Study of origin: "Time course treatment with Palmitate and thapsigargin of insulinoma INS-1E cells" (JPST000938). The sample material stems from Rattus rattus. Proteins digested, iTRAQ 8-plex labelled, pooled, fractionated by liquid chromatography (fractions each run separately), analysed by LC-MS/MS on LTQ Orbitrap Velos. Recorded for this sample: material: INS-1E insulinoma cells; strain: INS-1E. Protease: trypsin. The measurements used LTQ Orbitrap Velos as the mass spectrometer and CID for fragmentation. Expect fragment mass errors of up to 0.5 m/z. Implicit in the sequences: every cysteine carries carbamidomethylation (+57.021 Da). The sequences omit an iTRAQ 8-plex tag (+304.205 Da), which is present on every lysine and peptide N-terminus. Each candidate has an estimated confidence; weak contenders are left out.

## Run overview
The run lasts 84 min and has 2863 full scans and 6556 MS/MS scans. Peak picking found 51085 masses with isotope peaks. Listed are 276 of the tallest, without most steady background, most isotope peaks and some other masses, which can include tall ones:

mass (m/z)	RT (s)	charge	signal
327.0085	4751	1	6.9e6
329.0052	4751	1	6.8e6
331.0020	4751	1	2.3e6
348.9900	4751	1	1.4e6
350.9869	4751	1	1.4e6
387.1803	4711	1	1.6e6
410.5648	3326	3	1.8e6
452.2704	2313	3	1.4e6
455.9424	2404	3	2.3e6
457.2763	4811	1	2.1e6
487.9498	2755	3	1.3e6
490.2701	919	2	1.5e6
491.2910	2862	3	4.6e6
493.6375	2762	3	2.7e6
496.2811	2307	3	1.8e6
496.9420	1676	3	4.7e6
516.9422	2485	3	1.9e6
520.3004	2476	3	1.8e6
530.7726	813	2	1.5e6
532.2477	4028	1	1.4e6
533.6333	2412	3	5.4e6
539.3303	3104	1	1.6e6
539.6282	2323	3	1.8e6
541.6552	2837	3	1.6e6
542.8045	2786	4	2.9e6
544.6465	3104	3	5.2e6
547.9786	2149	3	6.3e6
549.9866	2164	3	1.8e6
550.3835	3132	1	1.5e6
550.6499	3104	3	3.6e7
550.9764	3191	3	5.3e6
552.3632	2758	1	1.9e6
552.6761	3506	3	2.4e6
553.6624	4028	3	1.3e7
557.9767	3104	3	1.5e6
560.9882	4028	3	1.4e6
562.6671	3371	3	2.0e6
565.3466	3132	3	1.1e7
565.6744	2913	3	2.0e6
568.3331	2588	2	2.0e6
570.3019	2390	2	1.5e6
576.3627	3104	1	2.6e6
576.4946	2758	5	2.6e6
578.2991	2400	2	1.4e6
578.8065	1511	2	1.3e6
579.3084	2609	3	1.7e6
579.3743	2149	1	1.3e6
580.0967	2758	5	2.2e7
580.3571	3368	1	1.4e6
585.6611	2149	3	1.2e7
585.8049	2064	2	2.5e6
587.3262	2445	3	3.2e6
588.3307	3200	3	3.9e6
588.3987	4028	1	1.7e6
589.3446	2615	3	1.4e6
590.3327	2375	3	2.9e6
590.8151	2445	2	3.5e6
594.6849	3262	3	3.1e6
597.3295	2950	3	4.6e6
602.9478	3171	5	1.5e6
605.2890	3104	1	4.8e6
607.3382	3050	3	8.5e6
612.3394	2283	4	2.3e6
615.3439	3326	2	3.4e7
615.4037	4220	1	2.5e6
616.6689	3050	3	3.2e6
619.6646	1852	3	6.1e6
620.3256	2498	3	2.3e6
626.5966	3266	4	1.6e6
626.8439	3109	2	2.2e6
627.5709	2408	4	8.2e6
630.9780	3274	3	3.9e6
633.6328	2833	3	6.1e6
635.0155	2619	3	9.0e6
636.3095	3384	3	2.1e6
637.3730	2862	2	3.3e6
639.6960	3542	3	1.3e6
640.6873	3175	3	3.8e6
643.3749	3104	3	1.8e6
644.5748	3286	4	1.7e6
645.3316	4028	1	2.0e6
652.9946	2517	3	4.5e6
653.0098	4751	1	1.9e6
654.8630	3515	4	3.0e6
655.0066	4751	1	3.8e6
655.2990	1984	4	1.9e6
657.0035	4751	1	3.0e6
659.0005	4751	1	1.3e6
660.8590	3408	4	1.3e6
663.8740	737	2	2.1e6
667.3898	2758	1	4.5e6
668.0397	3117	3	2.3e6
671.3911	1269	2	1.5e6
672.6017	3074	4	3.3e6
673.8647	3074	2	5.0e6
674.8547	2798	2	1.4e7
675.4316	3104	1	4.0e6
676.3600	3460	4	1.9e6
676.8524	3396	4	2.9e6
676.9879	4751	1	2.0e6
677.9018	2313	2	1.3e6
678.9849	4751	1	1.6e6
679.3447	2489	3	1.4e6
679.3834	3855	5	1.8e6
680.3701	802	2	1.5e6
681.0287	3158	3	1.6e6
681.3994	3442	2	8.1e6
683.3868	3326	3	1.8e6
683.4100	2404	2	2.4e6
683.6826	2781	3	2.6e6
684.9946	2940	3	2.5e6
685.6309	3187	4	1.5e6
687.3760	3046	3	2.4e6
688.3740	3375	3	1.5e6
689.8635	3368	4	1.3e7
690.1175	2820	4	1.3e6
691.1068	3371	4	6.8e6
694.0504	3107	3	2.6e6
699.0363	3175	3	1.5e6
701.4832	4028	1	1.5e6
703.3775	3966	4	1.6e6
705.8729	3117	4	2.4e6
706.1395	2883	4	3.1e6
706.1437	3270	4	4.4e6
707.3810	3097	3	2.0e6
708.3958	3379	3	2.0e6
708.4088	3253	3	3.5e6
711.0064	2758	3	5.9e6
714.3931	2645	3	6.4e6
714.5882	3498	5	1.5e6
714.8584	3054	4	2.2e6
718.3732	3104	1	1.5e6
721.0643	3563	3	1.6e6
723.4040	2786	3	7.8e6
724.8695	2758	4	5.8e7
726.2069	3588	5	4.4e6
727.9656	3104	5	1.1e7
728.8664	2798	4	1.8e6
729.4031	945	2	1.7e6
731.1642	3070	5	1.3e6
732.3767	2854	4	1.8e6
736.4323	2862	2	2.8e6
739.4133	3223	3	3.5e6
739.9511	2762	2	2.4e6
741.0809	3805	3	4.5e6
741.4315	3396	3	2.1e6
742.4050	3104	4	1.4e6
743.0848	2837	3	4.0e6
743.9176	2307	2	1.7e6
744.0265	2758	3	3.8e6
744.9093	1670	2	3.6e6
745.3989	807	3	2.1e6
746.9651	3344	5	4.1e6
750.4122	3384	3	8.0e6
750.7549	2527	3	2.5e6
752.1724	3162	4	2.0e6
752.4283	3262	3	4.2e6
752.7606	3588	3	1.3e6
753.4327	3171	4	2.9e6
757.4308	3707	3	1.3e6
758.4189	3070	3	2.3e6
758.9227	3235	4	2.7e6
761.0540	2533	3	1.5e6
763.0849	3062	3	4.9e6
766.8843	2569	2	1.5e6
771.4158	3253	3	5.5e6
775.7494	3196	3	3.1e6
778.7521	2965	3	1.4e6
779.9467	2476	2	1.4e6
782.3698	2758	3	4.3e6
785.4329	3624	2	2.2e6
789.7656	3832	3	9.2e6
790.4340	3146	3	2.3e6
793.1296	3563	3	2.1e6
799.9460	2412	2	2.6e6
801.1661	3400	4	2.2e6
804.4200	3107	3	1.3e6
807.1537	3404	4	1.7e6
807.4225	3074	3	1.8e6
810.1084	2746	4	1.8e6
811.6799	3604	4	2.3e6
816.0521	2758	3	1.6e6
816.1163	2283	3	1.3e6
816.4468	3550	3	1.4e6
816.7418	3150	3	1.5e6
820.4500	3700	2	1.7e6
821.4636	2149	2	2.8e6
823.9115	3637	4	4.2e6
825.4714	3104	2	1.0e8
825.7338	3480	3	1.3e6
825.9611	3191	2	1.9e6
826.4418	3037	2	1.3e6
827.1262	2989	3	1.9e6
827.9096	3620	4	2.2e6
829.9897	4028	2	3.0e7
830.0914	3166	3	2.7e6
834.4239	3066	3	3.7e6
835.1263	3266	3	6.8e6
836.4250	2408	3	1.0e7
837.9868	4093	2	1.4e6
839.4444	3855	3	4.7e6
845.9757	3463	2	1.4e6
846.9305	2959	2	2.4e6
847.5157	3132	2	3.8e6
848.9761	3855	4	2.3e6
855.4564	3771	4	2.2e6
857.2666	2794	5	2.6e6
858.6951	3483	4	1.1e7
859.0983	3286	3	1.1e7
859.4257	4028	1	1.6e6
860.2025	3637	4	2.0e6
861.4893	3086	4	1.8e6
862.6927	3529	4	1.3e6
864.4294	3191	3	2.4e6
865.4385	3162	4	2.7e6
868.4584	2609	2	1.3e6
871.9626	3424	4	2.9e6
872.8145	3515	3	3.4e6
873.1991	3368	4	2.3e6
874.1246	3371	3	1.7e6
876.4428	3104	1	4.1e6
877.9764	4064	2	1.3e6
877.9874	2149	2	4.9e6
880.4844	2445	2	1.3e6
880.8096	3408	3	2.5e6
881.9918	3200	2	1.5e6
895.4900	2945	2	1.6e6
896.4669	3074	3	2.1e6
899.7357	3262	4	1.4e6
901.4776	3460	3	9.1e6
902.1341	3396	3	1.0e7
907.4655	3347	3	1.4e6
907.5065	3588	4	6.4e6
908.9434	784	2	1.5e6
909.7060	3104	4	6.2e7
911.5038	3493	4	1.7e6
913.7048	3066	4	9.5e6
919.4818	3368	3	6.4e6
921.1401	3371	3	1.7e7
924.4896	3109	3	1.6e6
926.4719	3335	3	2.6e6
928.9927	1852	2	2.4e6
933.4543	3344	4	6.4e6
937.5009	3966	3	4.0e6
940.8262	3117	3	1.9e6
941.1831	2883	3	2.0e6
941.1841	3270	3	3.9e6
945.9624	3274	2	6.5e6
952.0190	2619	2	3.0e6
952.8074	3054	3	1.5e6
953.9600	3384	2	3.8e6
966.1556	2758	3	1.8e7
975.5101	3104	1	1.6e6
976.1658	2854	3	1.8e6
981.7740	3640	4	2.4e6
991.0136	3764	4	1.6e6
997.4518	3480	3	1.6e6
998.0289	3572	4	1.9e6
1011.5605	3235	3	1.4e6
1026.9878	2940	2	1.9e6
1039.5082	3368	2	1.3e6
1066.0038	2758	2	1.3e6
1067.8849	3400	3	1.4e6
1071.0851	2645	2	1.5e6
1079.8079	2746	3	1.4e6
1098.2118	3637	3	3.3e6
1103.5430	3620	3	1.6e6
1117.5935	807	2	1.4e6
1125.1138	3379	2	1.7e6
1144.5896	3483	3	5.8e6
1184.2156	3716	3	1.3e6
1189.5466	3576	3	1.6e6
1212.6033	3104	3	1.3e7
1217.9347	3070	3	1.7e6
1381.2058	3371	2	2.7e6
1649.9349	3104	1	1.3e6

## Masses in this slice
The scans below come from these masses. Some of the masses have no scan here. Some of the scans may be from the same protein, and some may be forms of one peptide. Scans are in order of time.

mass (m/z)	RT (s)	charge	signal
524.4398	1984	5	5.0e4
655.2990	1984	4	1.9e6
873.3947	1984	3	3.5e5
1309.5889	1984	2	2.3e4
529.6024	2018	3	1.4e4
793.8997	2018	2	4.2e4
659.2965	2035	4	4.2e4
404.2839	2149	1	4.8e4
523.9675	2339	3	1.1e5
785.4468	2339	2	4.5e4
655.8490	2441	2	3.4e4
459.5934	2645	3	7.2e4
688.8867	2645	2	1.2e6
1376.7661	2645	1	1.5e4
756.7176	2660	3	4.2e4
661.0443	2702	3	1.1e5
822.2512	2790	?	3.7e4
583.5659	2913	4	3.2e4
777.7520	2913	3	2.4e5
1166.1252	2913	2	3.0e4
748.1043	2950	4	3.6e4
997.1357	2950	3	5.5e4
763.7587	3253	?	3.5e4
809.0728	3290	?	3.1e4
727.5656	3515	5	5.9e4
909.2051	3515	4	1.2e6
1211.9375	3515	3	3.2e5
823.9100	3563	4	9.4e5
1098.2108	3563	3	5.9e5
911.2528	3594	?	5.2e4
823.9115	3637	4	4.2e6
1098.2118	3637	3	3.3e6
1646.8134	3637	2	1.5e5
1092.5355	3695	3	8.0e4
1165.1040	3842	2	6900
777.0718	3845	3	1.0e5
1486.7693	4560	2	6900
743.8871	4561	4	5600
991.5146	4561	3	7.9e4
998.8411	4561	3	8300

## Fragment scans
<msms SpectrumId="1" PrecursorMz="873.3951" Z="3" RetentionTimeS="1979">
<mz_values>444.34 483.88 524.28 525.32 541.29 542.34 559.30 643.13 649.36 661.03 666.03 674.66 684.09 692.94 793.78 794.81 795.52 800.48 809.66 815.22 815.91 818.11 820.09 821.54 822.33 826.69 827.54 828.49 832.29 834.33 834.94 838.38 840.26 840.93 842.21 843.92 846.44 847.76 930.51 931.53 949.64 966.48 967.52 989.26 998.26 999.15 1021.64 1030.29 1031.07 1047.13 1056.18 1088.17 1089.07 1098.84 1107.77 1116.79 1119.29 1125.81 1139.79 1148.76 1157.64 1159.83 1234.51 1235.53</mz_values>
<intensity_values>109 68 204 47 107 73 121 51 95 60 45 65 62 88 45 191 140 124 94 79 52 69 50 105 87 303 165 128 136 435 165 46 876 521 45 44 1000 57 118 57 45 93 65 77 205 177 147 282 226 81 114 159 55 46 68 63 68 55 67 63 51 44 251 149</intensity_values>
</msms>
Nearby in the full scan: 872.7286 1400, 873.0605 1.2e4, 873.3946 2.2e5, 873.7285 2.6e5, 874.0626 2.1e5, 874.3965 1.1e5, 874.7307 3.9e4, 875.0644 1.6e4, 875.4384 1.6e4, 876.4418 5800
Fragment matches: 444.34 [y3], 483.88 [y7++], 541.29 [y4-H2O or y8++], 559.30 [y4], 649.36 [b3], 692.94 [y10++], 826.69 [b11++], 832.29 [y12++], 966.48 [y7], 967.52 [y7 13C], 1021.64 [b14-H2O++], 1030.29 [b14++], 1088.17 [b15++], 1234.51 [b8], 1235.53 [b8 13C]
Potential peptides:
1) SQESGYYDRM(+15.99)DYEDDRLR | 0.99

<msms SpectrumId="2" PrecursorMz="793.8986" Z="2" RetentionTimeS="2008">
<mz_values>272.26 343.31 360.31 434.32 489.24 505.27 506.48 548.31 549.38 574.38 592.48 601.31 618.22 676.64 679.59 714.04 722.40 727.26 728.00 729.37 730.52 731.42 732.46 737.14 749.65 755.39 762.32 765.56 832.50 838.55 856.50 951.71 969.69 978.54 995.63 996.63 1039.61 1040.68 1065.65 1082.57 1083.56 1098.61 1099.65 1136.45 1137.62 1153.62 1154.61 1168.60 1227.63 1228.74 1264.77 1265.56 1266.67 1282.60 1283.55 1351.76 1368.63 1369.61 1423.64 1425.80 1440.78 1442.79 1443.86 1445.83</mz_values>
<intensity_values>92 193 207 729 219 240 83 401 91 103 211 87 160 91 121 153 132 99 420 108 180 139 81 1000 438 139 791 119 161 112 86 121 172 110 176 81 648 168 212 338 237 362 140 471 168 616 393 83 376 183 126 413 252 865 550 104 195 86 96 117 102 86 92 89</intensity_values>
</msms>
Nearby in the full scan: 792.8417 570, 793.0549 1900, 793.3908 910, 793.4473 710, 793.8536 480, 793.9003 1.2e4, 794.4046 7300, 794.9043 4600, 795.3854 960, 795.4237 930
Fragment matches: 272.26 [y2-NH3], 343.31 [y3-NH3], 360.31 [y3], 434.32 [b1], 489.24 [y4], 505.27 [b2], 574.38 [b3-H2O], 592.48 [b3], 601.31 [y5-NH3], 618.22 [y5], 728.00 [b10++], 731.42 [y6], 732.46 [y6 13C], 755.39 [b4], 832.50 [y7], 838.55 [b5-H2O], 856.50 [b5], 969.69 [b6], 978.54 [y8-NH3], 995.63 [y8], 996.63 [y8 13C], 1082.57 [y9], 1083.56 [y9 13C], 1098.61 [b7], 1099.65 [b7 13C], 1153.62 [y10], 1154.61 [y10 13C], 1227.63 [b8], 1228.74 [b8 13C]
Potential peptides:
1) EASYTLEEARN | 0.99

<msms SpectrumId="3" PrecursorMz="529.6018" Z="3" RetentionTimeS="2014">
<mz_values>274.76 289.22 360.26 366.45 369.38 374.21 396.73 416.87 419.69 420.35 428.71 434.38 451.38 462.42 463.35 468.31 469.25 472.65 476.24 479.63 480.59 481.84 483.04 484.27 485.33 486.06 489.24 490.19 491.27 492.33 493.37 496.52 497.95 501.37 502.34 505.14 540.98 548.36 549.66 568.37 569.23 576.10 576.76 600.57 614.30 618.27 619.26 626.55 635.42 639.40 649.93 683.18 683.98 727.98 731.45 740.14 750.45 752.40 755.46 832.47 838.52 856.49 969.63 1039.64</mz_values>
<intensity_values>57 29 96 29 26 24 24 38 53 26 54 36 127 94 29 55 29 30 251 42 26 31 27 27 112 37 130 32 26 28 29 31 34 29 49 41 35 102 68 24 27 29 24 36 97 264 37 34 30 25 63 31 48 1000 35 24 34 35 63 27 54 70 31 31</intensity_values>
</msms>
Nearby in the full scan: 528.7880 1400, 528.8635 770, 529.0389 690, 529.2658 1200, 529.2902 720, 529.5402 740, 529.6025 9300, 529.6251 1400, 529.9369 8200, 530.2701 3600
The same neutral mass as scan 2, in a different charge state and at about the same time. Recurring here: scan 2's b5, b6, b10++, y3, y4, y5, y6 and y7.
Fragment matches: 289.22 [y2], 360.26 [y3], 416.87 [y7++], 434.38 [b1], 476.24 [b6-H2O++], 485.33 [b6++], 489.24 [y4], 490.19 [y4 13C], 614.30 [b8++], 618.27 [y5], 619.26 [y5 13C], 727.98 [b10++], 731.45 [y6], 755.46 [b4], 832.47 [y7], 856.49 [b5], 969.63 [b6]
Potential peptides:
1) EASYTLEEARN | 0.99

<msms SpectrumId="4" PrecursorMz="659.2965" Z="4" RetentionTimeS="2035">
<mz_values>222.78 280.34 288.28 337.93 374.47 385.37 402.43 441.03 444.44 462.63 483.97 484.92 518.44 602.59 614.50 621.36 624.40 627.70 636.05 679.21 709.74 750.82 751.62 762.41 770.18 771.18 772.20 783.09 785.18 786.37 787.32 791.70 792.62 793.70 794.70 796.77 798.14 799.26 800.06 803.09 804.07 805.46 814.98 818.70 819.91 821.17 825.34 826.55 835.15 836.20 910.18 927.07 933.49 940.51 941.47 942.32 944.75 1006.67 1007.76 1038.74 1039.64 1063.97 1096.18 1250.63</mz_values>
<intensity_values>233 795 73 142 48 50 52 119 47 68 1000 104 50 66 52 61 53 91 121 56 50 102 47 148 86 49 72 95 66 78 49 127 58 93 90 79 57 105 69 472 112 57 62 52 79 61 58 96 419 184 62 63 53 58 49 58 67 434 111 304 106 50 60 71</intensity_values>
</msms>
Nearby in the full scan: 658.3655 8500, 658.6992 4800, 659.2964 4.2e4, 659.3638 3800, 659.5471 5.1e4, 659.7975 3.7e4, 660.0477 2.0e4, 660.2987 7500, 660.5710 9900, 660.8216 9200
Fragment matches: 222.78 [y3++], 280.34 [y4++], 288.28 [y2], 337.93 [y5++], 444.44 [y3], 483.97 [y7++], 621.36 [a3], 627.70 [y14-H2O+++], 783.09 [b16+++], 786.37 [y6-NH3], 787.32 [y6-NH3 13C], 803.09 [y6], 804.07 [y6 13C], 835.15 [b11++], 1038.74 [b14++], 1096.18 [b15++]
Potential peptides:
1) SQESGYYDRM(+31.99)DYEDDRLR | 0.35

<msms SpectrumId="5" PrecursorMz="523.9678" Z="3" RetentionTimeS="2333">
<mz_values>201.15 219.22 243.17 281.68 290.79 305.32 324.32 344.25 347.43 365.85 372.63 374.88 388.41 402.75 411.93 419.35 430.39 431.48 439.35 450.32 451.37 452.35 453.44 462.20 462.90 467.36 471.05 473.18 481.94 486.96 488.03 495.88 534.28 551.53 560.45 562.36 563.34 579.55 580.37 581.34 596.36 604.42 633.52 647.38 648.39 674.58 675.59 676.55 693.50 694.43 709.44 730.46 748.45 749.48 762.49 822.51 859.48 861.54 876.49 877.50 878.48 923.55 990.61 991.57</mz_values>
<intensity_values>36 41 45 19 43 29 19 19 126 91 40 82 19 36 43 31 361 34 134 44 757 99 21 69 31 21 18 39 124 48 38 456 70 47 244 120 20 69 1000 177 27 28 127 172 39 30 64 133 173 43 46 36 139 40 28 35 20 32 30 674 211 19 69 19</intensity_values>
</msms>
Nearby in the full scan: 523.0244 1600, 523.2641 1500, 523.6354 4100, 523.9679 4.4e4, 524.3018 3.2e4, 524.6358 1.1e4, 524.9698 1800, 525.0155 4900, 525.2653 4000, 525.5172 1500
Fragment matches: 290.79 [y2++], 347.43 [y3++], 365.85 [b4-H2O++], 374.88 [b4++], 411.93 [y4++], 419.35 [b1], 430.39 [b5-H2O++], 439.35 [b5++], 451.37 [y1], 452.35 [y1 13C], 495.88 [b6++], 534.28 [b2], 560.45 [b7++], 562.36 [y2-H2O], 563.34 [y2-H2O 13C], 580.37 [y2], 581.34 [y2 13C], 647.38 [b3], 648.39 [b3 13C], 676.55 [y3-NH3], 693.50 [y3], 694.43 [y3 13C], 730.46 [b4-H2O], 748.45 [b4], 749.48 [b4 13C], 822.51 [y4], 859.48 [b5-H2O], 877.50 [b5], 878.48 [b5 13C], 923.55 [y5], 990.61 [b6], 991.57 [b6 13C]
Potential peptides:
1) NDLTEIEK | 0.99

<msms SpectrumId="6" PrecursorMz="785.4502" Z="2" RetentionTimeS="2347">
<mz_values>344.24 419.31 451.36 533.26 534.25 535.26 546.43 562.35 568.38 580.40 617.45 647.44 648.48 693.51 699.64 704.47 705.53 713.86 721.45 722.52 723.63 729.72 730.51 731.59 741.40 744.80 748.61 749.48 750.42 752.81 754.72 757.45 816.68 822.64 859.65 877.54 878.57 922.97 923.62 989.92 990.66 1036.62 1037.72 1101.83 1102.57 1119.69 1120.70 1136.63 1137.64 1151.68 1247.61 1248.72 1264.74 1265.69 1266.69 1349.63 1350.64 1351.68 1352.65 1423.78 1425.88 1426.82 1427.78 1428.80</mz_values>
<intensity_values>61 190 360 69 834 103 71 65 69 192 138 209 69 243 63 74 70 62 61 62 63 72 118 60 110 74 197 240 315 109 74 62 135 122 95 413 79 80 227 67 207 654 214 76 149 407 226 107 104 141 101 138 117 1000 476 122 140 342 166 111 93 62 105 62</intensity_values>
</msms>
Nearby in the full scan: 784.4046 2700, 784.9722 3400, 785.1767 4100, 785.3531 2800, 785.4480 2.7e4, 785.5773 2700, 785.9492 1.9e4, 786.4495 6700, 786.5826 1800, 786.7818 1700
The same neutral mass as scan 5, at another charge and at about the same time. Shared peaks include that scan's b4, b5, b6, y1, y2, y3, y4 and y5.
Fragment matches: 419.31 [b1], 451.36 [y1], 534.25 [b2], 535.26 [b2 13C], 562.35 [y2-H2O], 580.40 [y2], 647.44 [b3], 648.48 [b3 13C], 693.51 [y3], 730.51 [b4-H2O], 748.61 [b4], 822.64 [y4], 877.54 [b5], 878.57 [b5 13C], 923.62 [y5], 990.66 [b6], 1036.62 [y6], 1037.72 [y6 13C], 1102.57 [b7-NH3], 1119.69 [b7], 1120.70 [b7 13C], 1151.68 [y7]
Potential peptides:
1) NDLTEIEK | 0.99

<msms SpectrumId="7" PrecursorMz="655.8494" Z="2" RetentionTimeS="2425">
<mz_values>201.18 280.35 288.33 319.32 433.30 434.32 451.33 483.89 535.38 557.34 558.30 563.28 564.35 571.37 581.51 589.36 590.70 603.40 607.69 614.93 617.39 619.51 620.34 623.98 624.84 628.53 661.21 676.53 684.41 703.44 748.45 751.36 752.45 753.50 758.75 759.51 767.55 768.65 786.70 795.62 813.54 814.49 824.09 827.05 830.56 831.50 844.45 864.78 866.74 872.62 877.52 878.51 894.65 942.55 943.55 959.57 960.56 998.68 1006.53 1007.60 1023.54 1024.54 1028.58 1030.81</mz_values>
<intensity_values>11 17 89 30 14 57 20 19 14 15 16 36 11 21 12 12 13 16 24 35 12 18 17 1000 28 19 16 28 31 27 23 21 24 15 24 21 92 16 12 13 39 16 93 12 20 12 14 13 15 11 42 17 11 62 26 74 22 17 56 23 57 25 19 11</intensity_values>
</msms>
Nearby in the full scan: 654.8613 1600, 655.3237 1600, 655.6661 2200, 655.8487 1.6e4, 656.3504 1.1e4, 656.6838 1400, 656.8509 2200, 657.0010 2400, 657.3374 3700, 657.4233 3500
Fragment matches: 288.33 [y2], 434.32 [b1], 563.28 [b2], 564.35 [b2 13C], 676.53 [b3], 748.45 [y6], 877.52 [y7], 878.51 [y7 13C], 1006.53 [b6-NH3], 1007.60 [b6-NH3 13C], 1023.54 [b6], 1024.54 [b6 13C]
Potential peptides:
1) EELM(+15.99)AELR | 0.90

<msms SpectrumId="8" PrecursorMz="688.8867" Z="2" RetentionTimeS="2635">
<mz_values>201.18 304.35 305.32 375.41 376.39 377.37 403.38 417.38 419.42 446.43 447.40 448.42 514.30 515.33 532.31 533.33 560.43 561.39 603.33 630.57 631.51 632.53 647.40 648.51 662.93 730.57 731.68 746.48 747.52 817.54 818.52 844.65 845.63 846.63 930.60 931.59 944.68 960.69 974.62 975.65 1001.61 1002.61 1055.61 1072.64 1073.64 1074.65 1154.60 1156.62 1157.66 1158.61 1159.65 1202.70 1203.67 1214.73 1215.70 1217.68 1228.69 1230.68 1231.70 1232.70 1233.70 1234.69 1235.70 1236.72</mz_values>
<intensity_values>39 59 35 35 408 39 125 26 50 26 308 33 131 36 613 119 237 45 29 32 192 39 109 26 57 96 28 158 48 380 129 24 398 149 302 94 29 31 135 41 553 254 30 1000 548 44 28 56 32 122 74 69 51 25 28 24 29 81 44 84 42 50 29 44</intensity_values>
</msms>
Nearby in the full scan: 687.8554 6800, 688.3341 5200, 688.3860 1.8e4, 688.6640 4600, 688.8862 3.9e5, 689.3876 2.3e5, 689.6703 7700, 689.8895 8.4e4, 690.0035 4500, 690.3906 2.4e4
Fragment matches: 304.35 [y2], 376.39 [b1], 377.37 [b1 13C], 403.38 [y3], 419.42 [a2], 447.40 [b2], 448.42 [b2 13C], 514.30 [y4-H2O], 532.31 [y4], 533.33 [y4 13C], 560.43 [b3], 561.39 [b3 13C], 631.51 [b4], 632.53 [b4 13C], 647.40 [y5], 648.51 [y5 13C], 730.57 [b5], 731.68 [b5 13C], 746.48 [y6], 747.52 [y6 13C], 817.54 [y7], 818.52 [y7 13C], 845.63 [b6], 846.63 [b6 13C], 930.60 [y8], 931.59 [y8 13C], 974.62 [b7], 975.65 [b7 13C], 1001.61 [y9], 1002.61 [y9 13C], 1055.61 [b8-H2O], 1202.70 [b9], 1203.67 [b9 13C]
Potential peptides:
1) AALAVDEVER | 0.99

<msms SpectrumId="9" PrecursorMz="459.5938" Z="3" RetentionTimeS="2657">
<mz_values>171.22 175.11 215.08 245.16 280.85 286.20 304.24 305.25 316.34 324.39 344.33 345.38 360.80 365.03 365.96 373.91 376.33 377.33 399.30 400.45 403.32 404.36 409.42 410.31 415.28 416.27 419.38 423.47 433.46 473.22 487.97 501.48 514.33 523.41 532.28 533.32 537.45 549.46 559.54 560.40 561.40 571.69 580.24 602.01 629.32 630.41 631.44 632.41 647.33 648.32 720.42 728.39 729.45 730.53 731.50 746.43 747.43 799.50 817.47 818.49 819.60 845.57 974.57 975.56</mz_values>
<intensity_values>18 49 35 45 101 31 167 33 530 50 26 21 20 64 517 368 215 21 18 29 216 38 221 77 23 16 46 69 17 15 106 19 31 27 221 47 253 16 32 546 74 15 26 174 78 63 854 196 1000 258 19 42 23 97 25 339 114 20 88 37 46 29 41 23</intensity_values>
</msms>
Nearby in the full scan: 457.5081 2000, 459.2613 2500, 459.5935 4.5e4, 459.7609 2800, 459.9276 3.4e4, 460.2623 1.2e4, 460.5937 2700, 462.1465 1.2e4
Same neutral mass as scan 8, at another charge and at about the same time. Shared peaks include that scan's b6, b7, y2, y3, y4, y5, y6 and y7.
Fragment matches: 175.11 [y1], 280.85 [b3++], 286.20 [y2-H2O], 304.24 [y2], 316.34 [b4++], 324.39 [y5++], 365.96 [b5++], 373.91 [y6++], 376.33 [b1], 377.33 [b1 13C], 403.32 [y3], 404.36 [y3 13C], 409.42 [y7++], 419.38 [a2], 423.47 [b6++], 487.97 [b7++], 514.33 [y4-H2O], 532.28 [y4], 533.32 [y4 13C], 537.45 [b8++], 560.40 [b3], 561.40 [b3 13C], 602.01 [b9++], 629.32 [y5-H2O], 631.44 [b4], 632.41 [b4 13C], 647.33 [y5], 648.32 [y5 13C], 728.39 [y6-H2O], 729.45 [y6-H2O 13C], 730.53 [b5], 731.50 [b5 13C], 746.43 [y6], 747.43 [y6 13C], 817.47 [y7], 818.49 [y7 13C], 845.57 [b6], 974.57 [b7], 975.56 [b7 13C]
Potential peptides:
1) AALAVDEVER | 0.99

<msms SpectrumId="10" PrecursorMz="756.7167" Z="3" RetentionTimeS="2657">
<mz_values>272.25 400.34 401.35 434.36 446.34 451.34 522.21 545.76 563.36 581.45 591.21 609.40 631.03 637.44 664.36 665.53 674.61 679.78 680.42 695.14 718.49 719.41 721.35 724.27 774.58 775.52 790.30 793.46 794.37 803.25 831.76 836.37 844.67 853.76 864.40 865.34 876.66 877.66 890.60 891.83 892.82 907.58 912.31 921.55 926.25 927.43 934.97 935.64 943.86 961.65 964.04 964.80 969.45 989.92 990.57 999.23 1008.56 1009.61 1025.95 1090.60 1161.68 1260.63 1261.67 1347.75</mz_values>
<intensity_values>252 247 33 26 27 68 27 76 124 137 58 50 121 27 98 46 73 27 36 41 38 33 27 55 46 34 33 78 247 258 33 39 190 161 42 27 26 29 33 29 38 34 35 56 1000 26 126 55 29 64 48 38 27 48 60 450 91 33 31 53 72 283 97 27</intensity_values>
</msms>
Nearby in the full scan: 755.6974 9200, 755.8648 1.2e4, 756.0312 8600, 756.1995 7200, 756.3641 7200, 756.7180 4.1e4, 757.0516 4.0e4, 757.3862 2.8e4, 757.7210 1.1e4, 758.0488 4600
Fragment matches: 272.25 [y2], 400.34 [y3], 401.35 [y3 13C], 434.36 [b1], 563.36 [y4], 631.03 [b10++], 664.36 [y5], 674.61 [b11++], 793.46 [y6], 794.37 [b13-H2O++ or b13-NH3++], 803.25 [b13++], 844.67 [b14-H2O++], 853.76 [b14++], 890.60 [b6], 921.55 [y7], 926.25 [b15-H2O++], 934.97 [b15++], 961.65 [b7], 999.23 [b16++], 1008.56 [y8], 1009.61 [y8 13C], 1090.60 [b8], 1161.68 [b9], 1260.63 [b10], 1261.67 [b10 13C], 1347.75 [b11]
Potential peptides:
1) ELNAASAEAVSQETYQPR | 0.99

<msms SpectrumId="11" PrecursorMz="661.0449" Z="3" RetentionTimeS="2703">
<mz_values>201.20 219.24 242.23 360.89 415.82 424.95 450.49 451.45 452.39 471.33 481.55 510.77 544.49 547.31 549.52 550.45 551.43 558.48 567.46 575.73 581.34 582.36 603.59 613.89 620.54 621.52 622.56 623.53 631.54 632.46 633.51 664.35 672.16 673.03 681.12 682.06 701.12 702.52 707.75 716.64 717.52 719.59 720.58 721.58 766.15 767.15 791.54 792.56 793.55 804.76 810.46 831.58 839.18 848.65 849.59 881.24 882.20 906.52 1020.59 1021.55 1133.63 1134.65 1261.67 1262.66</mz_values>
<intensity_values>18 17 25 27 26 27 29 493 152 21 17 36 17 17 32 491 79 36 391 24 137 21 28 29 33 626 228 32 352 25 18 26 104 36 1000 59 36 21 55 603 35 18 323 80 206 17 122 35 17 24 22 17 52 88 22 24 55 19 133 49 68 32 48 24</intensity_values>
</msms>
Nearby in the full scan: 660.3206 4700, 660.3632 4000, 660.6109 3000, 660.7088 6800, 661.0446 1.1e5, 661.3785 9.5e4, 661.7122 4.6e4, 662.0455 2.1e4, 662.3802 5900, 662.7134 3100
Fragment matches: 360.89 [y4++], 424.95 [y5++], 451.45 [y1], 510.77 [b6++], 550.45 [y2], 551.43 [y2 13C], 558.48 [b7-H2O++], 567.46 [b7++], 581.34 [b2], 582.36 [b2 13C], 603.59 [y3-H2O], 621.52 [y3], 622.56 [y3 13C], 631.54 [b8++], 672.16 [b9-H2O++], 681.12 [b9++], 701.12 [y10++], 702.52 [y4-H2O], 716.64 [b10++], 720.58 [y4], 721.58 [y4 13C], 766.15 [b11++], 791.54 [b4], 792.56 [b4 13C], 848.65 [y5], 849.59 [y5 13C], 906.52 [b5], 1020.59 [b6], 1021.55 [b6 13C], 1133.63 [b7], 1134.65 [b7 13C], 1261.67 [b8], 1262.66 [b8 13C]
Potential peptides:
1) M(+15.99)EPLN(+0.98)NLQVAVK | 0.80
2) M(+15.99)EPLNN(+0.98)LQVAVK | 0.15
The peaks do not settle the modification site.

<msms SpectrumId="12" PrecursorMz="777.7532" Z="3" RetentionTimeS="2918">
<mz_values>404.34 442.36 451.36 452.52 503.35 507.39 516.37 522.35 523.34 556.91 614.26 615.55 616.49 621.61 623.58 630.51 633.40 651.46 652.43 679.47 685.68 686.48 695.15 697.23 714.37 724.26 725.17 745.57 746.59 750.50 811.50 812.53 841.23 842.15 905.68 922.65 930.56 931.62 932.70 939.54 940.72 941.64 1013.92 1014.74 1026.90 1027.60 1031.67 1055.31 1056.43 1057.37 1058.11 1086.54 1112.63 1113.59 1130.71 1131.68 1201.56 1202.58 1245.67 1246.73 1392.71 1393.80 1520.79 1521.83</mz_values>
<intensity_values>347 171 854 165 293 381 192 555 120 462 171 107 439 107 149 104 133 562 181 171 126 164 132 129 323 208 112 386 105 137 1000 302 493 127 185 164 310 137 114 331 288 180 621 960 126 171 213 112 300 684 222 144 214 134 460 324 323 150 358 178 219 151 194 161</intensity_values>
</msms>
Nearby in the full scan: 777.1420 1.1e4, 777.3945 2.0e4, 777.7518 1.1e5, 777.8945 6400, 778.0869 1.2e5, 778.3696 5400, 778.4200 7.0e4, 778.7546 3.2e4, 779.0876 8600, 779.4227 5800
Fragment matches: 404.34 [b1], 451.36 [y1], 452.52 [y1 13C], 503.35 [b2], 507.39 [b7-H2O++], 516.37 [b7++], 522.35 [y2], 523.34 [y2 13C], 556.91 [b8-H2O++], 616.49 [b3], 623.58 [b9++], 633.40 [y3-H2O], 651.46 [y3], 652.43 [y3 13C], 697.23 [b10++], 745.57 [b4], 746.59 [b4 13C], 811.50 [y4], 812.53 [y4 13C], 841.23 [b12++], 905.68 [b13++], 930.56 [b6], 931.62 [b6 13C], 939.54 [y5], 1031.67 [b7], 1086.54 [y6], 1130.71 [b8], 1131.68 [b8 13C], 1201.56 [y7], 1202.58 [y7 13C], 1245.67 [b9], 1246.73 [b9 13C], 1392.71 [b10], 1393.80 [b10 13C], 1520.79 [b11], 1521.83 [b11 13C]
Potential peptides:
1) VVIEGQTVDFQCEAK | 0.99

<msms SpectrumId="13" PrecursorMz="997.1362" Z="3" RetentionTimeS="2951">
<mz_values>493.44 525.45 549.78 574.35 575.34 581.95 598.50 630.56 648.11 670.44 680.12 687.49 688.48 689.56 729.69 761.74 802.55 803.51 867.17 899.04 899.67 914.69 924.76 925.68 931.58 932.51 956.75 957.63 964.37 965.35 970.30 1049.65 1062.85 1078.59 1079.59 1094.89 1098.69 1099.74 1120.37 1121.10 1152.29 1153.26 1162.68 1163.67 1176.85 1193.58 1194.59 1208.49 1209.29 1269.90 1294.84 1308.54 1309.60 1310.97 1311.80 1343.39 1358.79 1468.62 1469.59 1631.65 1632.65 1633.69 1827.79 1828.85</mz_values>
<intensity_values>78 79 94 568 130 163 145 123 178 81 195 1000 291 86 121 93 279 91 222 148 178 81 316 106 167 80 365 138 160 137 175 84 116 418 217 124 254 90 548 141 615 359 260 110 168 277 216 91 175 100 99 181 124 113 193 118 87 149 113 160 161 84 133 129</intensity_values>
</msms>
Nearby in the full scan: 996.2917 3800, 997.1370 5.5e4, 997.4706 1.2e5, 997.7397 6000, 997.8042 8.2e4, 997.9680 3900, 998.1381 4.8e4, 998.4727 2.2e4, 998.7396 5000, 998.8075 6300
Fragment matches: 525.45 [b6++], 574.35 [y5], 575.34 [y5 13C], 581.95 [b7++], 630.56 [b8++], 670.44 [y6-NH3], 680.12 [b9++], 687.49 [y6], 688.48 [y6 13C], 761.74 [b10++], 802.55 [y7], 803.51 [y7 13C], 899.04 [b12++], 914.69 [y15++], 931.58 [y8], 932.51 [y8 13C], 956.75 [b13++], 1049.65 [b6], 1078.59 [y9], 1079.59 [y9 13C], 1094.89 [b15++], 1152.29 [b16++], 1162.68 [b7], 1163.67 [b7 13C], 1193.58 [y10], 1194.59 [y10 13C], 1208.49 [b17++], 1269.90 [y21++], 1308.54 [y11], 1309.60 [y11 13C], 1358.79 [b9], 1468.62 [y12], 1469.59 [y12 13C], 1631.65 [y13], 1632.65 [y13 13C], 1827.79 [y15], 1828.85 [y15 13C]
Potential peptides:
1) M(+15.99)SRPQELPVYCDDFEDLPNTSR | 0.99

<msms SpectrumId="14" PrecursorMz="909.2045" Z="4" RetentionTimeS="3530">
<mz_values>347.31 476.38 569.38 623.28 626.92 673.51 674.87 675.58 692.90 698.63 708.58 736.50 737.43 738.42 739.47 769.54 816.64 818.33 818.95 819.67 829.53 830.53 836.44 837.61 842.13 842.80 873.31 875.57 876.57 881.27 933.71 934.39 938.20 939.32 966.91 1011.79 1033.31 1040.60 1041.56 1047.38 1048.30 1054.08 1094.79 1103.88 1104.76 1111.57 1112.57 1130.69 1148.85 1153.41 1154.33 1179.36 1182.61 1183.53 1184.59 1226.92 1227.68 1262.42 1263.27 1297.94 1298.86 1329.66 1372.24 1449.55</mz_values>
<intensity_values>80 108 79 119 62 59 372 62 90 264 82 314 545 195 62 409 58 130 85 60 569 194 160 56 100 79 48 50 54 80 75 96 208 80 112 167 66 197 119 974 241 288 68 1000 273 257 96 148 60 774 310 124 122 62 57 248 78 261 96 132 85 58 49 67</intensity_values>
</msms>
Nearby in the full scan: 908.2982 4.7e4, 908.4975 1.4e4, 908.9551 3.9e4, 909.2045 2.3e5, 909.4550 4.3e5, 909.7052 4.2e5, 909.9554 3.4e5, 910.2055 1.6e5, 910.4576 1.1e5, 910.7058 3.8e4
Fragment matches: 347.31 [y3], 476.38 [y4], 569.38 [b5++], 623.28 [y5], 626.92 [b6++], 708.58 [b7++], 737.43 [y6], 738.42 [y6 13C], 816.64 [b9++], 836.44 [y7], 837.61 [y7 13C], 875.57 [y8-H2O], 876.57 [y8-NH3], 1011.79 [b12++], 1040.60 [y9], 1041.56 [y9 13C], 1047.38 [b13++], 1094.79 [b14-H2O++], 1103.88 [b14++], 1111.57 [y10], 1112.57 [y10 13C], 1153.41 [b15++], 1182.61 [y11], 1183.53 [y11 13C], 1226.92 [b16++], 1262.42 [b17++], 1297.94 [b18++], 1329.66 [y12], 1449.55 [b21++]
Potential peptides:
1) SKDVVDYSEENFAIVFAAM(+15.99)GVNM(+15.99)ETAR | 0.99

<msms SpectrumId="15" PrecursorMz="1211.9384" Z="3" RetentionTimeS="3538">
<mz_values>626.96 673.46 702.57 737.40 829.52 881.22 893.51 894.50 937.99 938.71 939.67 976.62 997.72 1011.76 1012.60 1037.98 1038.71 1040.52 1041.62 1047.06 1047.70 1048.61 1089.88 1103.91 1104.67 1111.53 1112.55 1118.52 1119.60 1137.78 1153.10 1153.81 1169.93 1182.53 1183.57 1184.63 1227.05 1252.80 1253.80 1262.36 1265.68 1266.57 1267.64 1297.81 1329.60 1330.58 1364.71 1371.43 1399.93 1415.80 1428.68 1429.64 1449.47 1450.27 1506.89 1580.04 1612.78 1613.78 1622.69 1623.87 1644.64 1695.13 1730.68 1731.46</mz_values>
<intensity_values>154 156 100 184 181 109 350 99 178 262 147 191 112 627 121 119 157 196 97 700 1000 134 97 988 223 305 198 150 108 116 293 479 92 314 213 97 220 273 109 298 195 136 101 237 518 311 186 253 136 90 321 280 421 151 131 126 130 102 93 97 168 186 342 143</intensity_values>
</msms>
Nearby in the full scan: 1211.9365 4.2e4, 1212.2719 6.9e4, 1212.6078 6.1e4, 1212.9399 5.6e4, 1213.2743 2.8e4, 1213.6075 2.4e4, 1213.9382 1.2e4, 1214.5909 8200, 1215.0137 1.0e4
The same neutral mass as scan 14, at another charge and at about the same time. Recurring here: scan 14's b17++, b18++, b21++, y6, y9, y10, y11 and y12.
Fragment matches: 626.96 [b6++], 737.40 [y6], 881.22 [b10++], 893.51 [y8], 894.50 [y8 13C], 1011.76 [b12++], 1038.71 [b4], 1040.52 [y9], 1041.62 [y9 13C], 1047.06 [b13++], 1103.91 [b14++], 1111.53 [y10], 1112.55 [y10 13C], 1137.78 [b5], 1153.10 [b15++], 1182.53 [y11], 1183.57 [y11 13C], 1252.80 [b6], 1253.80 [b6 13C], 1262.36 [b17++], 1297.81 [b18++], 1329.60 [y12], 1330.58 [y12 13C], 1371.43 [b19++], 1399.93 [b20++], 1415.80 [b7], 1428.68 [y13], 1429.64 [y13 13C], 1449.47 [b21++], 1580.04 [b23++], 1612.78 [y15], 1613.78 [y15 13C], 1644.64 [b24++], 1695.13 [b25++], 1730.68 [b26++]
Potential peptides:
1) SKDVVDYSEENFAIVFAAM(+15.99)GVNM(+15.99)ETAR | 0.99

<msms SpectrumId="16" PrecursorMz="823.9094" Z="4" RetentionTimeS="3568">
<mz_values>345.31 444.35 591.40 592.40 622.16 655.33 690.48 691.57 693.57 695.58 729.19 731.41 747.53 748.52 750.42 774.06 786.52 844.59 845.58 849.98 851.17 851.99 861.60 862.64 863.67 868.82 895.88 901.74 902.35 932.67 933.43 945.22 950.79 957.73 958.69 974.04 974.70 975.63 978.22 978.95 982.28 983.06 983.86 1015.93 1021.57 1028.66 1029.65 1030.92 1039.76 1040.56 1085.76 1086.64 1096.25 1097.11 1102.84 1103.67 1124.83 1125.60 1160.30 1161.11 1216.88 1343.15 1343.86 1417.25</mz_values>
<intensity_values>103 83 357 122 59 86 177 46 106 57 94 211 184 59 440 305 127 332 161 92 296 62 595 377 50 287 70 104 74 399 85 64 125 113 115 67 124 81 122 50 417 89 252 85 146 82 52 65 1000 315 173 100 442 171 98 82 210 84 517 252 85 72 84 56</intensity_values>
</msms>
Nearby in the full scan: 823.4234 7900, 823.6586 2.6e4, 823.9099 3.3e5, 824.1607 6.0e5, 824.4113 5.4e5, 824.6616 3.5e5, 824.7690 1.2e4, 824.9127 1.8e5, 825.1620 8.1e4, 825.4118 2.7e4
Fragment matches: 345.31 [y3], 444.35 [y4], 591.40 [y5], 592.40 [y5 13C], 690.48 [y6], 691.57 [y6 13C], 693.57 [b9++], 729.19 [b10++], 747.53 [y7], 748.52 [y7 13C], 786.52 [b11++], 851.17 [b12++], 861.60 [y8 or y16++], 932.67 [b13++], 974.70 [y9], 975.63 [y9 13C], 982.28 [b14++], 1028.66 [y10-NH3], 1029.65 [y10-NH3 13C], 1039.76 [b15++], 1085.76 [y11-NH3], 1086.64 [y11-NH3 13C], 1096.25 [b16++], 1102.84 [y11], 1103.67 [y11 13C], 1124.83 [b17++], 1160.30 [b18++], 1216.88 [b19++]
Potential peptides:
1) NCGSFTREEADEYVDIGALNGVFVLGR | 0.99

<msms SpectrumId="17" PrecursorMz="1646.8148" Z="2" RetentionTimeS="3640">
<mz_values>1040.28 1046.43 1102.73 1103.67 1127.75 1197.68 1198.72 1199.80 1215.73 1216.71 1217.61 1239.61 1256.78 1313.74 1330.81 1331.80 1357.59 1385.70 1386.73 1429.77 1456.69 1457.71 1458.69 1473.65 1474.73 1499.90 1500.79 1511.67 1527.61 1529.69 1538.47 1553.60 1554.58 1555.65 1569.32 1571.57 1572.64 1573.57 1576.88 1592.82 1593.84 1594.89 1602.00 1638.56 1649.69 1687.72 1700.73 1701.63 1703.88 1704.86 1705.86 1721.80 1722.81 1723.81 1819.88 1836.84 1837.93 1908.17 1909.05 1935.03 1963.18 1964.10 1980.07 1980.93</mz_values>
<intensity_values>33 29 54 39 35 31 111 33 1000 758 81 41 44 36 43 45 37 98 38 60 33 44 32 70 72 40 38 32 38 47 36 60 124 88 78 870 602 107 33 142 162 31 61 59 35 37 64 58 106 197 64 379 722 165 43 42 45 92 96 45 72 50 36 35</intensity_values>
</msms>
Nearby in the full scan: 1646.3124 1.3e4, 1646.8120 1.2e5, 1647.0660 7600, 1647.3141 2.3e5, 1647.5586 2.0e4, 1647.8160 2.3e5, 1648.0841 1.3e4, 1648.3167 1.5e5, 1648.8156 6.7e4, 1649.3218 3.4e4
Fragment matches: 1102.73 [y11], 1103.67 [y11 13C], 1127.75 [b7], 1197.68 [y12-H2O], 1198.72 [y12-NH3], 1199.80 [y12-NH3 13C], 1215.73 [y12], 1216.71 [y12 13C], 1239.61 [b8-NH3], 1256.78 [b8], 1313.74 [y13-NH3], 1330.81 [y13], 1385.70 [b9], 1386.73 [b9 13C], 1429.77 [y14], 1456.69 [b10], 1553.60 [b11-H2O], 1554.58 [b11-NH3], 1555.65 [b11-NH3 13C], 1571.57 [b11], 1572.64 [b11 13C], 1592.82 [y15], 1593.84 [y15 13C], 1700.73 [b12], 1701.63 [b12 13C], 1703.88 [y16-H2O], 1704.86 [y16-NH3], 1705.86 [y16-NH3 13C], 1721.80 [y16], 1819.88 [y17-NH3], 1836.84 [y17], 1837.93 [y17 13C], 1908.17 [y18], 1909.05 [y18 13C]
Potential peptides:
1) NCGSFTREEADEYVDIGALNGVFVLGR | 0.99

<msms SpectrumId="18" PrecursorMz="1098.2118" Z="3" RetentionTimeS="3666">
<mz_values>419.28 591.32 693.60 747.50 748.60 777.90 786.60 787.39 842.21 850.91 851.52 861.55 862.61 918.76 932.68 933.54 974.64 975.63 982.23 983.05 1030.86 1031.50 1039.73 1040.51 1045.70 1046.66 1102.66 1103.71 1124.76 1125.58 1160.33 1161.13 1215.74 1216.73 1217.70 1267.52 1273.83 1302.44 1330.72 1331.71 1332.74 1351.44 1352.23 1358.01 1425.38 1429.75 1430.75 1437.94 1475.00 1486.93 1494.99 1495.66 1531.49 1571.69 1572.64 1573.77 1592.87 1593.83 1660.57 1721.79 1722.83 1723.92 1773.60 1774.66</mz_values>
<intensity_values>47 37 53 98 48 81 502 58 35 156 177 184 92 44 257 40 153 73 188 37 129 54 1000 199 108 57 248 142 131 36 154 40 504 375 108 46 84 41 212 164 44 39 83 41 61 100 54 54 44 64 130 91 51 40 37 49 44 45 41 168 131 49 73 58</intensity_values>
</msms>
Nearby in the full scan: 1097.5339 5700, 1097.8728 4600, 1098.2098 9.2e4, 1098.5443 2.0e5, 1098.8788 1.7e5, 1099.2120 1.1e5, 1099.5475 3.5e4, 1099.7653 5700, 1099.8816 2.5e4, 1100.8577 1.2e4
The same neutral mass as scan 17, in a different charge state and at about the same time. Shared peaks include that scan's b11, y11, y12, y13, y14 and y15.
Fragment matches: 419.28 [b1], 591.32 [y5], 747.50 [y7], 748.60 [y7 13C], 786.60 [b11++], 850.91 [b12++], 861.55 [y8], 862.61 [y8 13C], 932.68 [b13++], 974.64 [y9], 975.63 [y9 13C], 982.23 [b14++], 1039.73 [b15++], 1045.70 [y10], 1046.66 [y10 13C], 1102.66 [y11], 1103.71 [y11 13C], 1124.76 [b17++], 1160.33 [b18++], 1215.74 [y12], 1273.83 [b20++], 1330.72 [y13], 1331.71 [y13 13C], 1425.38 [b23++], 1429.75 [y14], 1430.75 [y14 13C], 1437.94 [y26++], 1475.00 [b24++], 1531.49 [b25++], 1571.69 [b11], 1572.64 [b11 13C], 1592.87 [y15], 1593.83 [y15 13C]
Potential peptides:
1) NCGSFTREEADEYVDIGALNGVFVLGR | 0.99

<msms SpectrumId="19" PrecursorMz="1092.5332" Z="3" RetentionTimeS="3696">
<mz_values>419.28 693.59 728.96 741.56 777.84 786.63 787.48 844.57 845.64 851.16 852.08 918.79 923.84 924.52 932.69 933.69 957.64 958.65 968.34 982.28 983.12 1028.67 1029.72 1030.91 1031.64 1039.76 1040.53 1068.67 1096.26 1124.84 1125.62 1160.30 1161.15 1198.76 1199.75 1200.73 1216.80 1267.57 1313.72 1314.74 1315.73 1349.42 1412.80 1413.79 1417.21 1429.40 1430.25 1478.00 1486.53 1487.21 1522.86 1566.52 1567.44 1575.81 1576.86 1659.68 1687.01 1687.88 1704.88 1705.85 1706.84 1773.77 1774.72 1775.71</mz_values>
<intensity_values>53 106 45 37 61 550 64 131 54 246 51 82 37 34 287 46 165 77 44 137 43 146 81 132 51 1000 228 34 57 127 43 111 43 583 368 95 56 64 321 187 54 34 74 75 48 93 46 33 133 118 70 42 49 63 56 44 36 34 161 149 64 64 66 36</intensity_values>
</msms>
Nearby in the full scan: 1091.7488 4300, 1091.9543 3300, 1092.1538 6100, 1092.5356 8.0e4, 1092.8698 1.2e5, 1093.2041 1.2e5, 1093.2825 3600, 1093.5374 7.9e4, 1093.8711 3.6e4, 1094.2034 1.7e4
Against scan 16, this peptide measures about 17.03 Da lighter. Shared peaks include that scan's b12++, b13++, b14++, b15++, b16++, b17++, b18++ and b19++. Moved by the same mass: that scan's y9 to 957.64.
Fragment matches: 419.28 [b1], 693.59 [b9++], 728.96 [b10++], 786.63 [b11++], 844.57 [y8], 845.64 [y8 13C], 851.16 [b12++], 932.69 [b13++], 957.64 [y9], 958.65 [y9 13C], 982.28 [b14++], 1028.67 [y10], 1029.72 [y10 13C], 1030.91 [b15-H2O++ or b15-NH3++], 1039.76 [b15++], 1068.67 [y11-NH3], 1096.26 [b16++], 1124.84 [b17++], 1160.30 [b18++], 1198.76 [y12], 1199.75 [y12 13C], 1216.80 [b19++], 1313.72 [y13], 1314.74 [y13 13C], 1349.42 [y25++], 1412.80 [y14], 1413.79 [y14 13C], 1429.40 [y26++], 1522.86 [b25++], 1575.81 [y15], 1576.86 [y15 13C], 1687.01 [y16-H2O], 1687.88 [y16-H2O 13C], 1704.88 [y16], 1705.85 [y16 13C]
Potential peptides:
1) NCGSFTREEADEYVDIGALN(-17.03)GVFVLGR | 0.65

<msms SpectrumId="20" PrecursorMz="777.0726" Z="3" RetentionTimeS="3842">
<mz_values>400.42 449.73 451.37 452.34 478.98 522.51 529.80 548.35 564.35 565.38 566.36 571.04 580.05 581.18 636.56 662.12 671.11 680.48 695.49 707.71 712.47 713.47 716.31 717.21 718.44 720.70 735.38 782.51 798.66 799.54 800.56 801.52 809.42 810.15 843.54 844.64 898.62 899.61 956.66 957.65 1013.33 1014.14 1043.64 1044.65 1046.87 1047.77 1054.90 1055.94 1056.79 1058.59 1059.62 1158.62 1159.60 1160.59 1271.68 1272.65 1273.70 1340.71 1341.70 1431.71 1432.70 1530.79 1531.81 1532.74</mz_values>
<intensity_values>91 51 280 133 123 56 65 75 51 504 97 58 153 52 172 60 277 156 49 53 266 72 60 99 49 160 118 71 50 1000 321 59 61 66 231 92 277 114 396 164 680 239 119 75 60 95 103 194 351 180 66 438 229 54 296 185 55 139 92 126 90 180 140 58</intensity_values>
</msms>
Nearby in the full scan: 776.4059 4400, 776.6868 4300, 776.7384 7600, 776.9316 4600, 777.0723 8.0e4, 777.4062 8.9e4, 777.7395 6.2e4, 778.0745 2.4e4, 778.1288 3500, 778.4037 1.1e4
Fragment matches: 400.42 [y4++], 449.73 [y5++], 451.37 [y1], 478.98 [b5++], 529.80 [y6++], 565.38 [y2 or b2], 571.04 [b7-H2O++], 580.05 [b7++], 636.56 [b8++], 680.48 [b3], 695.49 [y3-NH3], 712.47 [y3], 713.47 [y3 13C], 716.31 [b9++], 782.51 [y4-NH3], 799.54 [y4], 800.56 [y4 13C], 809.42 [b11++], 843.54 [b4], 844.64 [b4 13C], 898.62 [y5], 899.61 [y5 13C], 956.66 [b5], 957.65 [b5 13C], 1043.64 [b6], 1044.65 [b6 13C], 1058.59 [y6], 1059.62 [y6 13C], 1158.62 [b7], 1159.60 [b7 13C], 1271.68 [b8], 1272.65 [b8 13C], 1431.71 [b9], 1432.70 [b9 13C], 1530.79 [b10], 1531.81 [b10 13C]
Potential peptides:
1) FLDYLSDLCVSM(+15.99)NK | 0.99

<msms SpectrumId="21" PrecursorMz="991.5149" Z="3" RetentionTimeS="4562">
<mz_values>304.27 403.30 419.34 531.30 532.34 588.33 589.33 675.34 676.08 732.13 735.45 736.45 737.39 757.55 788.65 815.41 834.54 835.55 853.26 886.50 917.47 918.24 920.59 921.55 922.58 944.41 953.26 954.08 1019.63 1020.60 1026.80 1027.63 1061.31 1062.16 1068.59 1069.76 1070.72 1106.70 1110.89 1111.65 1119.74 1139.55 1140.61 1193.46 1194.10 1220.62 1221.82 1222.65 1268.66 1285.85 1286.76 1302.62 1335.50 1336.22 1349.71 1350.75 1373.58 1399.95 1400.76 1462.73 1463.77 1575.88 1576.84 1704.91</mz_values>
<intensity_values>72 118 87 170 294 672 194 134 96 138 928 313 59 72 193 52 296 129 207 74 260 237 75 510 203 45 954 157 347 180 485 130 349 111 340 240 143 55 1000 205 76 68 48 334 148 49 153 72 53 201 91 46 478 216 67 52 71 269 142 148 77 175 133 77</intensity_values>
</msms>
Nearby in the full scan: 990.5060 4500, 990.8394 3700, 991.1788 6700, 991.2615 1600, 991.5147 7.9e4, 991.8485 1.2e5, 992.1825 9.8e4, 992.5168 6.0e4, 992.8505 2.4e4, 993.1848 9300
Fragment matches: 304.27 [y2], 403.30 [y3], 419.34 [b1], 531.30 [y4], 532.34 [b2], 588.33 [y5], 589.33 [y5 13C], 732.13 [b10++], 735.45 [y6], 736.45 [y6 13C], 757.55 [b4], 788.65 [b11++], 834.54 [y7], 835.55 [y7 13C], 853.26 [b12++], 917.47 [b13++], 920.59 [b5], 921.55 [y8], 922.58 [y8 13C], 953.26 [b14++], 1019.63 [b6], 1020.60 [b6 13C], 1026.80 [b15++], 1061.31 [b16-H2O++], 1068.59 [y9], 1069.76 [y9 13C], 1106.70 [b7], 1110.89 [b17-H2O++], 1119.74 [b17++], 1139.55 [y10], 1140.61 [y10 13C], 1193.46 [b18++], 1220.62 [b8], 1221.82 [b19++], 1268.66 [y11], 1285.85 [b20++], 1335.50 [b21++], 1349.71 [b9], 1350.75 [b9 13C], 1399.95 [b22++], 1462.73 [b10], 1463.77 [b10 13C], 1575.88 [b11], 1576.84 [b11 13C], 1704.91 [b12]
Potential peptides:
1) NLPQYVSNELLEEAFSVFGQVER | 0.99

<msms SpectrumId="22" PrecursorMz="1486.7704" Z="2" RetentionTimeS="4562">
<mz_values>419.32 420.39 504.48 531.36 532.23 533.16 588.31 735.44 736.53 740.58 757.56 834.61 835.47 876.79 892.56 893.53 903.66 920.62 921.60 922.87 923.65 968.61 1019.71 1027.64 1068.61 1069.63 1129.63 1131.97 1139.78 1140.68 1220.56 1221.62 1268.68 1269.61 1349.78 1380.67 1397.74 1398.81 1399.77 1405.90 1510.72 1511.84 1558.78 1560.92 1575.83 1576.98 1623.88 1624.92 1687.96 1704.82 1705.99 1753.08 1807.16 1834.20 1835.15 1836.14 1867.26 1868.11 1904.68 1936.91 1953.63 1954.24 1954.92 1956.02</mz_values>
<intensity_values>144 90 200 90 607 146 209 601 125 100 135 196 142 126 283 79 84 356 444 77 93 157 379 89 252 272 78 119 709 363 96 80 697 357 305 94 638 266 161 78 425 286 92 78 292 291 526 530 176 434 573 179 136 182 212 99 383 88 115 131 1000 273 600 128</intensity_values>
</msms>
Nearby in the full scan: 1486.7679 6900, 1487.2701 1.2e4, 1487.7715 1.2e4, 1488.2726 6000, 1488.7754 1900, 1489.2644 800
The same neutral mass as scan 21, at another charge and at about the same time. Shared peaks include that scan's y4, y5, y6, y7, y8, y9, y10 and y11.
Fragment matches: 419.32 [b1], 504.48 [a2], 531.36 [y4], 532.23 [b2], 533.16 [b2 13C], 588.31 [y5], 735.44 [y6], 736.53 [y6 13C], 740.58 [b4-NH3], 757.56 [b4], 834.61 [y7], 892.56 [a5], 903.66 [b5-NH3 or y8-H2O], 920.62 [b5], 921.60 [y8], 968.61 [y17-H2O++], 1019.71 [b6], 1068.61 [y9], 1139.78 [y10], 1140.68 [y10 13C], 1220.56 [b8], 1221.62 [b8 13C], 1268.68 [y11], 1269.61 [y11 13C], 1349.78 [b9], 1380.67 [y12-NH3], 1397.74 [y12], 1398.81 [y12 13C], 1510.72 [y13], 1511.84 [y13 13C], 1558.78 [b11-NH3], 1575.83 [b11], 1576.98 [b11 13C], 1623.88 [y14], 1624.92 [y14 13C], 1687.96 [b12-NH3], 1704.82 [b12], 1753.08 [y15], 1834.20 [b13], 1835.15 [b13 13C], 1867.26 [y16], 1868.11 [y16 13C], 1936.91 [y17-NH3], 1954.24 [y17]
Potential peptides:
1) NLPQYVSNELLEEAFSVFGQVER | 0.99

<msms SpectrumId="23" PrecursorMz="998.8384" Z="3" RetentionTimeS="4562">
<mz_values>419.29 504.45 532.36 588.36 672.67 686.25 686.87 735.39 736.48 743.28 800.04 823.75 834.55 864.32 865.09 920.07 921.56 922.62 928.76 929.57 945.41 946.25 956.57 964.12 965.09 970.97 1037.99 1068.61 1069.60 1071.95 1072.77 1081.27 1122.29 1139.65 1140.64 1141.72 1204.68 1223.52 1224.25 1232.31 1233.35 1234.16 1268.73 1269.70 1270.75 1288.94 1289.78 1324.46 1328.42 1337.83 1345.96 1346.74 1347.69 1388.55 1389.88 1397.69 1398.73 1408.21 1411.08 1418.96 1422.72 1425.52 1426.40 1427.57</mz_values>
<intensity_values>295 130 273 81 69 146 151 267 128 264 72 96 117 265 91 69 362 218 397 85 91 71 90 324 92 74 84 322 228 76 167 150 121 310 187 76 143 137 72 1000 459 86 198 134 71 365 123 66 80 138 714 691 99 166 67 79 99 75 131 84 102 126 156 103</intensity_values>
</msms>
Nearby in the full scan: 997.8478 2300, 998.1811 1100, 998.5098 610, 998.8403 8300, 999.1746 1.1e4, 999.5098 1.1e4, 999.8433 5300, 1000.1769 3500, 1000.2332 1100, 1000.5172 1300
Against scan 22, this peptide measures about 21.97 Da heavier. The peaks in common include that scan's y5, y6, y7, y8, y9, y10, y11 and y12.
Fragment matches: 419.29 [b1], 504.45 [a2], 532.36 [b2], 588.36 [y5], 735.39 [y6], 736.48 [y6 13C], 834.55 [y7], 864.32 [b12++], 921.56 [y8], 922.62 [y8 13C], 928.76 [b13++], 945.41 [y16++], 964.12 [b14++], 1037.99 [y18++ or b15++], 1068.61 [y9], 1069.60 [y9 13C], 1071.95 [b16-H2O++], 1081.27 [b16++], 1139.65 [y10], 1140.64 [y10 13C], 1232.31 [y21++], 1268.73 [y11], 1269.70 [y11 13C], 1288.94 [y22++], 1345.96 [b21++], 1397.69 [y12], 1411.08 [b22++]
Potential peptides:
1) NLPQYVSNELLEEAFSVFGQVER with a sodium ion in place of a proton (+21.982 Da); the site is not settled | 0.90

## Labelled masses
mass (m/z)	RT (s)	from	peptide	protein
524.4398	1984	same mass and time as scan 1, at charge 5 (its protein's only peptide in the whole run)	SQESGYYDRM(+15.99)DYEDDRLR	Matr3 (rests on one peptide)
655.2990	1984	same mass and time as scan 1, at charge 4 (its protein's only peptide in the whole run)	SQESGYYDRM(+15.99)DYEDDRLR	Matr3 (rests on one peptide)
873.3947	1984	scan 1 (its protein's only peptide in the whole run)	SQESGYYDRM(+15.99)DYEDDRLR	Matr3 (rests on one peptide)
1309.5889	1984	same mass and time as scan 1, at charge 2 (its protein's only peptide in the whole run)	SQESGYYDRM(+15.99)DYEDDRLR	Matr3 (rests on one peptide)
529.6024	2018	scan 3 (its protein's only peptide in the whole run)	EASYTLEEARN	LINE-1 retrotransposable element ORF1 protein (Q6QI32) (rests on one peptide)
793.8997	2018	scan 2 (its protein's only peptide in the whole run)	EASYTLEEARN	LINE-1 retrotransposable element ORF1 protein (Q6QI32) (rests on one peptide)
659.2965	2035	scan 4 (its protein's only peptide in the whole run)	SQESGYYDRM(+31.99)DYEDDRLR (only a guess)	Matr3, if the peptide is right (rests on one peptide)
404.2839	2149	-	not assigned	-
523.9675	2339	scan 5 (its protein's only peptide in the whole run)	NDLTEIEK	Psme4 (rests on one peptide)
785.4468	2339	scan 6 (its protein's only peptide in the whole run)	NDLTEIEK	Psme4 (rests on one peptide)
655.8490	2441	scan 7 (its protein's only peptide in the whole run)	EELM(+15.99)AELR	Brcc3 (rests on one peptide)
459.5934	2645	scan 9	AALAVDEVER	Eif4g1
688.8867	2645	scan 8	AALAVDEVER	Eif4g1
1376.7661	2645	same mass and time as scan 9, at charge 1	AALAVDEVER	Eif4g1
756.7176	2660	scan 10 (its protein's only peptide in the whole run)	ELNAASAEAVSQETYQPR	Tasor2 (rests on one peptide)
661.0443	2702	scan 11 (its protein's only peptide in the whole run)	M(+15.99)EPLN(+0.98)NLQVAVK (site uncertain)	Ap1b1 (or a close relative) (rests on one peptide)
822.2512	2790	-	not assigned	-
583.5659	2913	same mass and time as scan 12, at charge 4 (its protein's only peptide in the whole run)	VVIEGQTVDFQCEAK	Pxdn (rests on one peptide)
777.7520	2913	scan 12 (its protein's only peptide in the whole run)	VVIEGQTVDFQCEAK	Pxdn (rests on one peptide)
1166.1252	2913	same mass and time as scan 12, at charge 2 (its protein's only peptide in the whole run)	VVIEGQTVDFQCEAK	Pxdn (rests on one peptide)
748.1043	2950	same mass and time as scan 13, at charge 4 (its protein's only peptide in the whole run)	M(+15.99)SRPQELPVYCDDFEDLPNTSR	Setd2 (rests on one peptide)
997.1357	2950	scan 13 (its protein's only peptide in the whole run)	M(+15.99)SRPQELPVYCDDFEDLPNTSR	Setd2 (rests on one peptide)
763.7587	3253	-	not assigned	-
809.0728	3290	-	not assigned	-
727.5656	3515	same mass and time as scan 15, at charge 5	SKDVVDYSEENFAIVFAAM(+15.99)GVNM(+15.99)ETAR	Atp6v1b2
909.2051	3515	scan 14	SKDVVDYSEENFAIVFAAM(+15.99)GVNM(+15.99)ETAR	Atp6v1b2
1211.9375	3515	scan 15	SKDVVDYSEENFAIVFAAM(+15.99)GVNM(+15.99)ETAR	Atp6v1b2
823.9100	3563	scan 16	NCGSFTREEADEYVDIGALNGVFVLGR	Acly
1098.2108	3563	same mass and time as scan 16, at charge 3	NCGSFTREEADEYVDIGALNGVFVLGR	Acly
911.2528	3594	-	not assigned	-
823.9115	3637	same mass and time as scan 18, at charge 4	NCGSFTREEADEYVDIGALNGVFVLGR	Acly
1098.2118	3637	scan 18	NCGSFTREEADEYVDIGALNGVFVLGR	Acly
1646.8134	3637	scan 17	NCGSFTREEADEYVDIGALNGVFVLGR	Acly
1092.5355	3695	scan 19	NCGSFTREEADEYVDIGALN(-17.03)GVFVLGR (uncertain)	Acly, if the peptide is right
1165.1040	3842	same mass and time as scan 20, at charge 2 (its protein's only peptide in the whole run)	FLDYLSDLCVSM(+15.99)NK	Itpr1 (rests on one peptide)
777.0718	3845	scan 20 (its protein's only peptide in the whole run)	FLDYLSDLCVSM(+15.99)NK	Itpr1 (rests on one peptide)
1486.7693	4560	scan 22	NLPQYVSNELLEEAFSVFGQVER	Nono
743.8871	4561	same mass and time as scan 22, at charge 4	NLPQYVSNELLEEAFSVFGQVER	Nono
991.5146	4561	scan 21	NLPQYVSNELLEEAFSVFGQVER	Nono
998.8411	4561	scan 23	NLPQYVSNELLEEAFSVFGQVER + a sodium ion in place of a proton (+21.982 Da) (site open)	Nono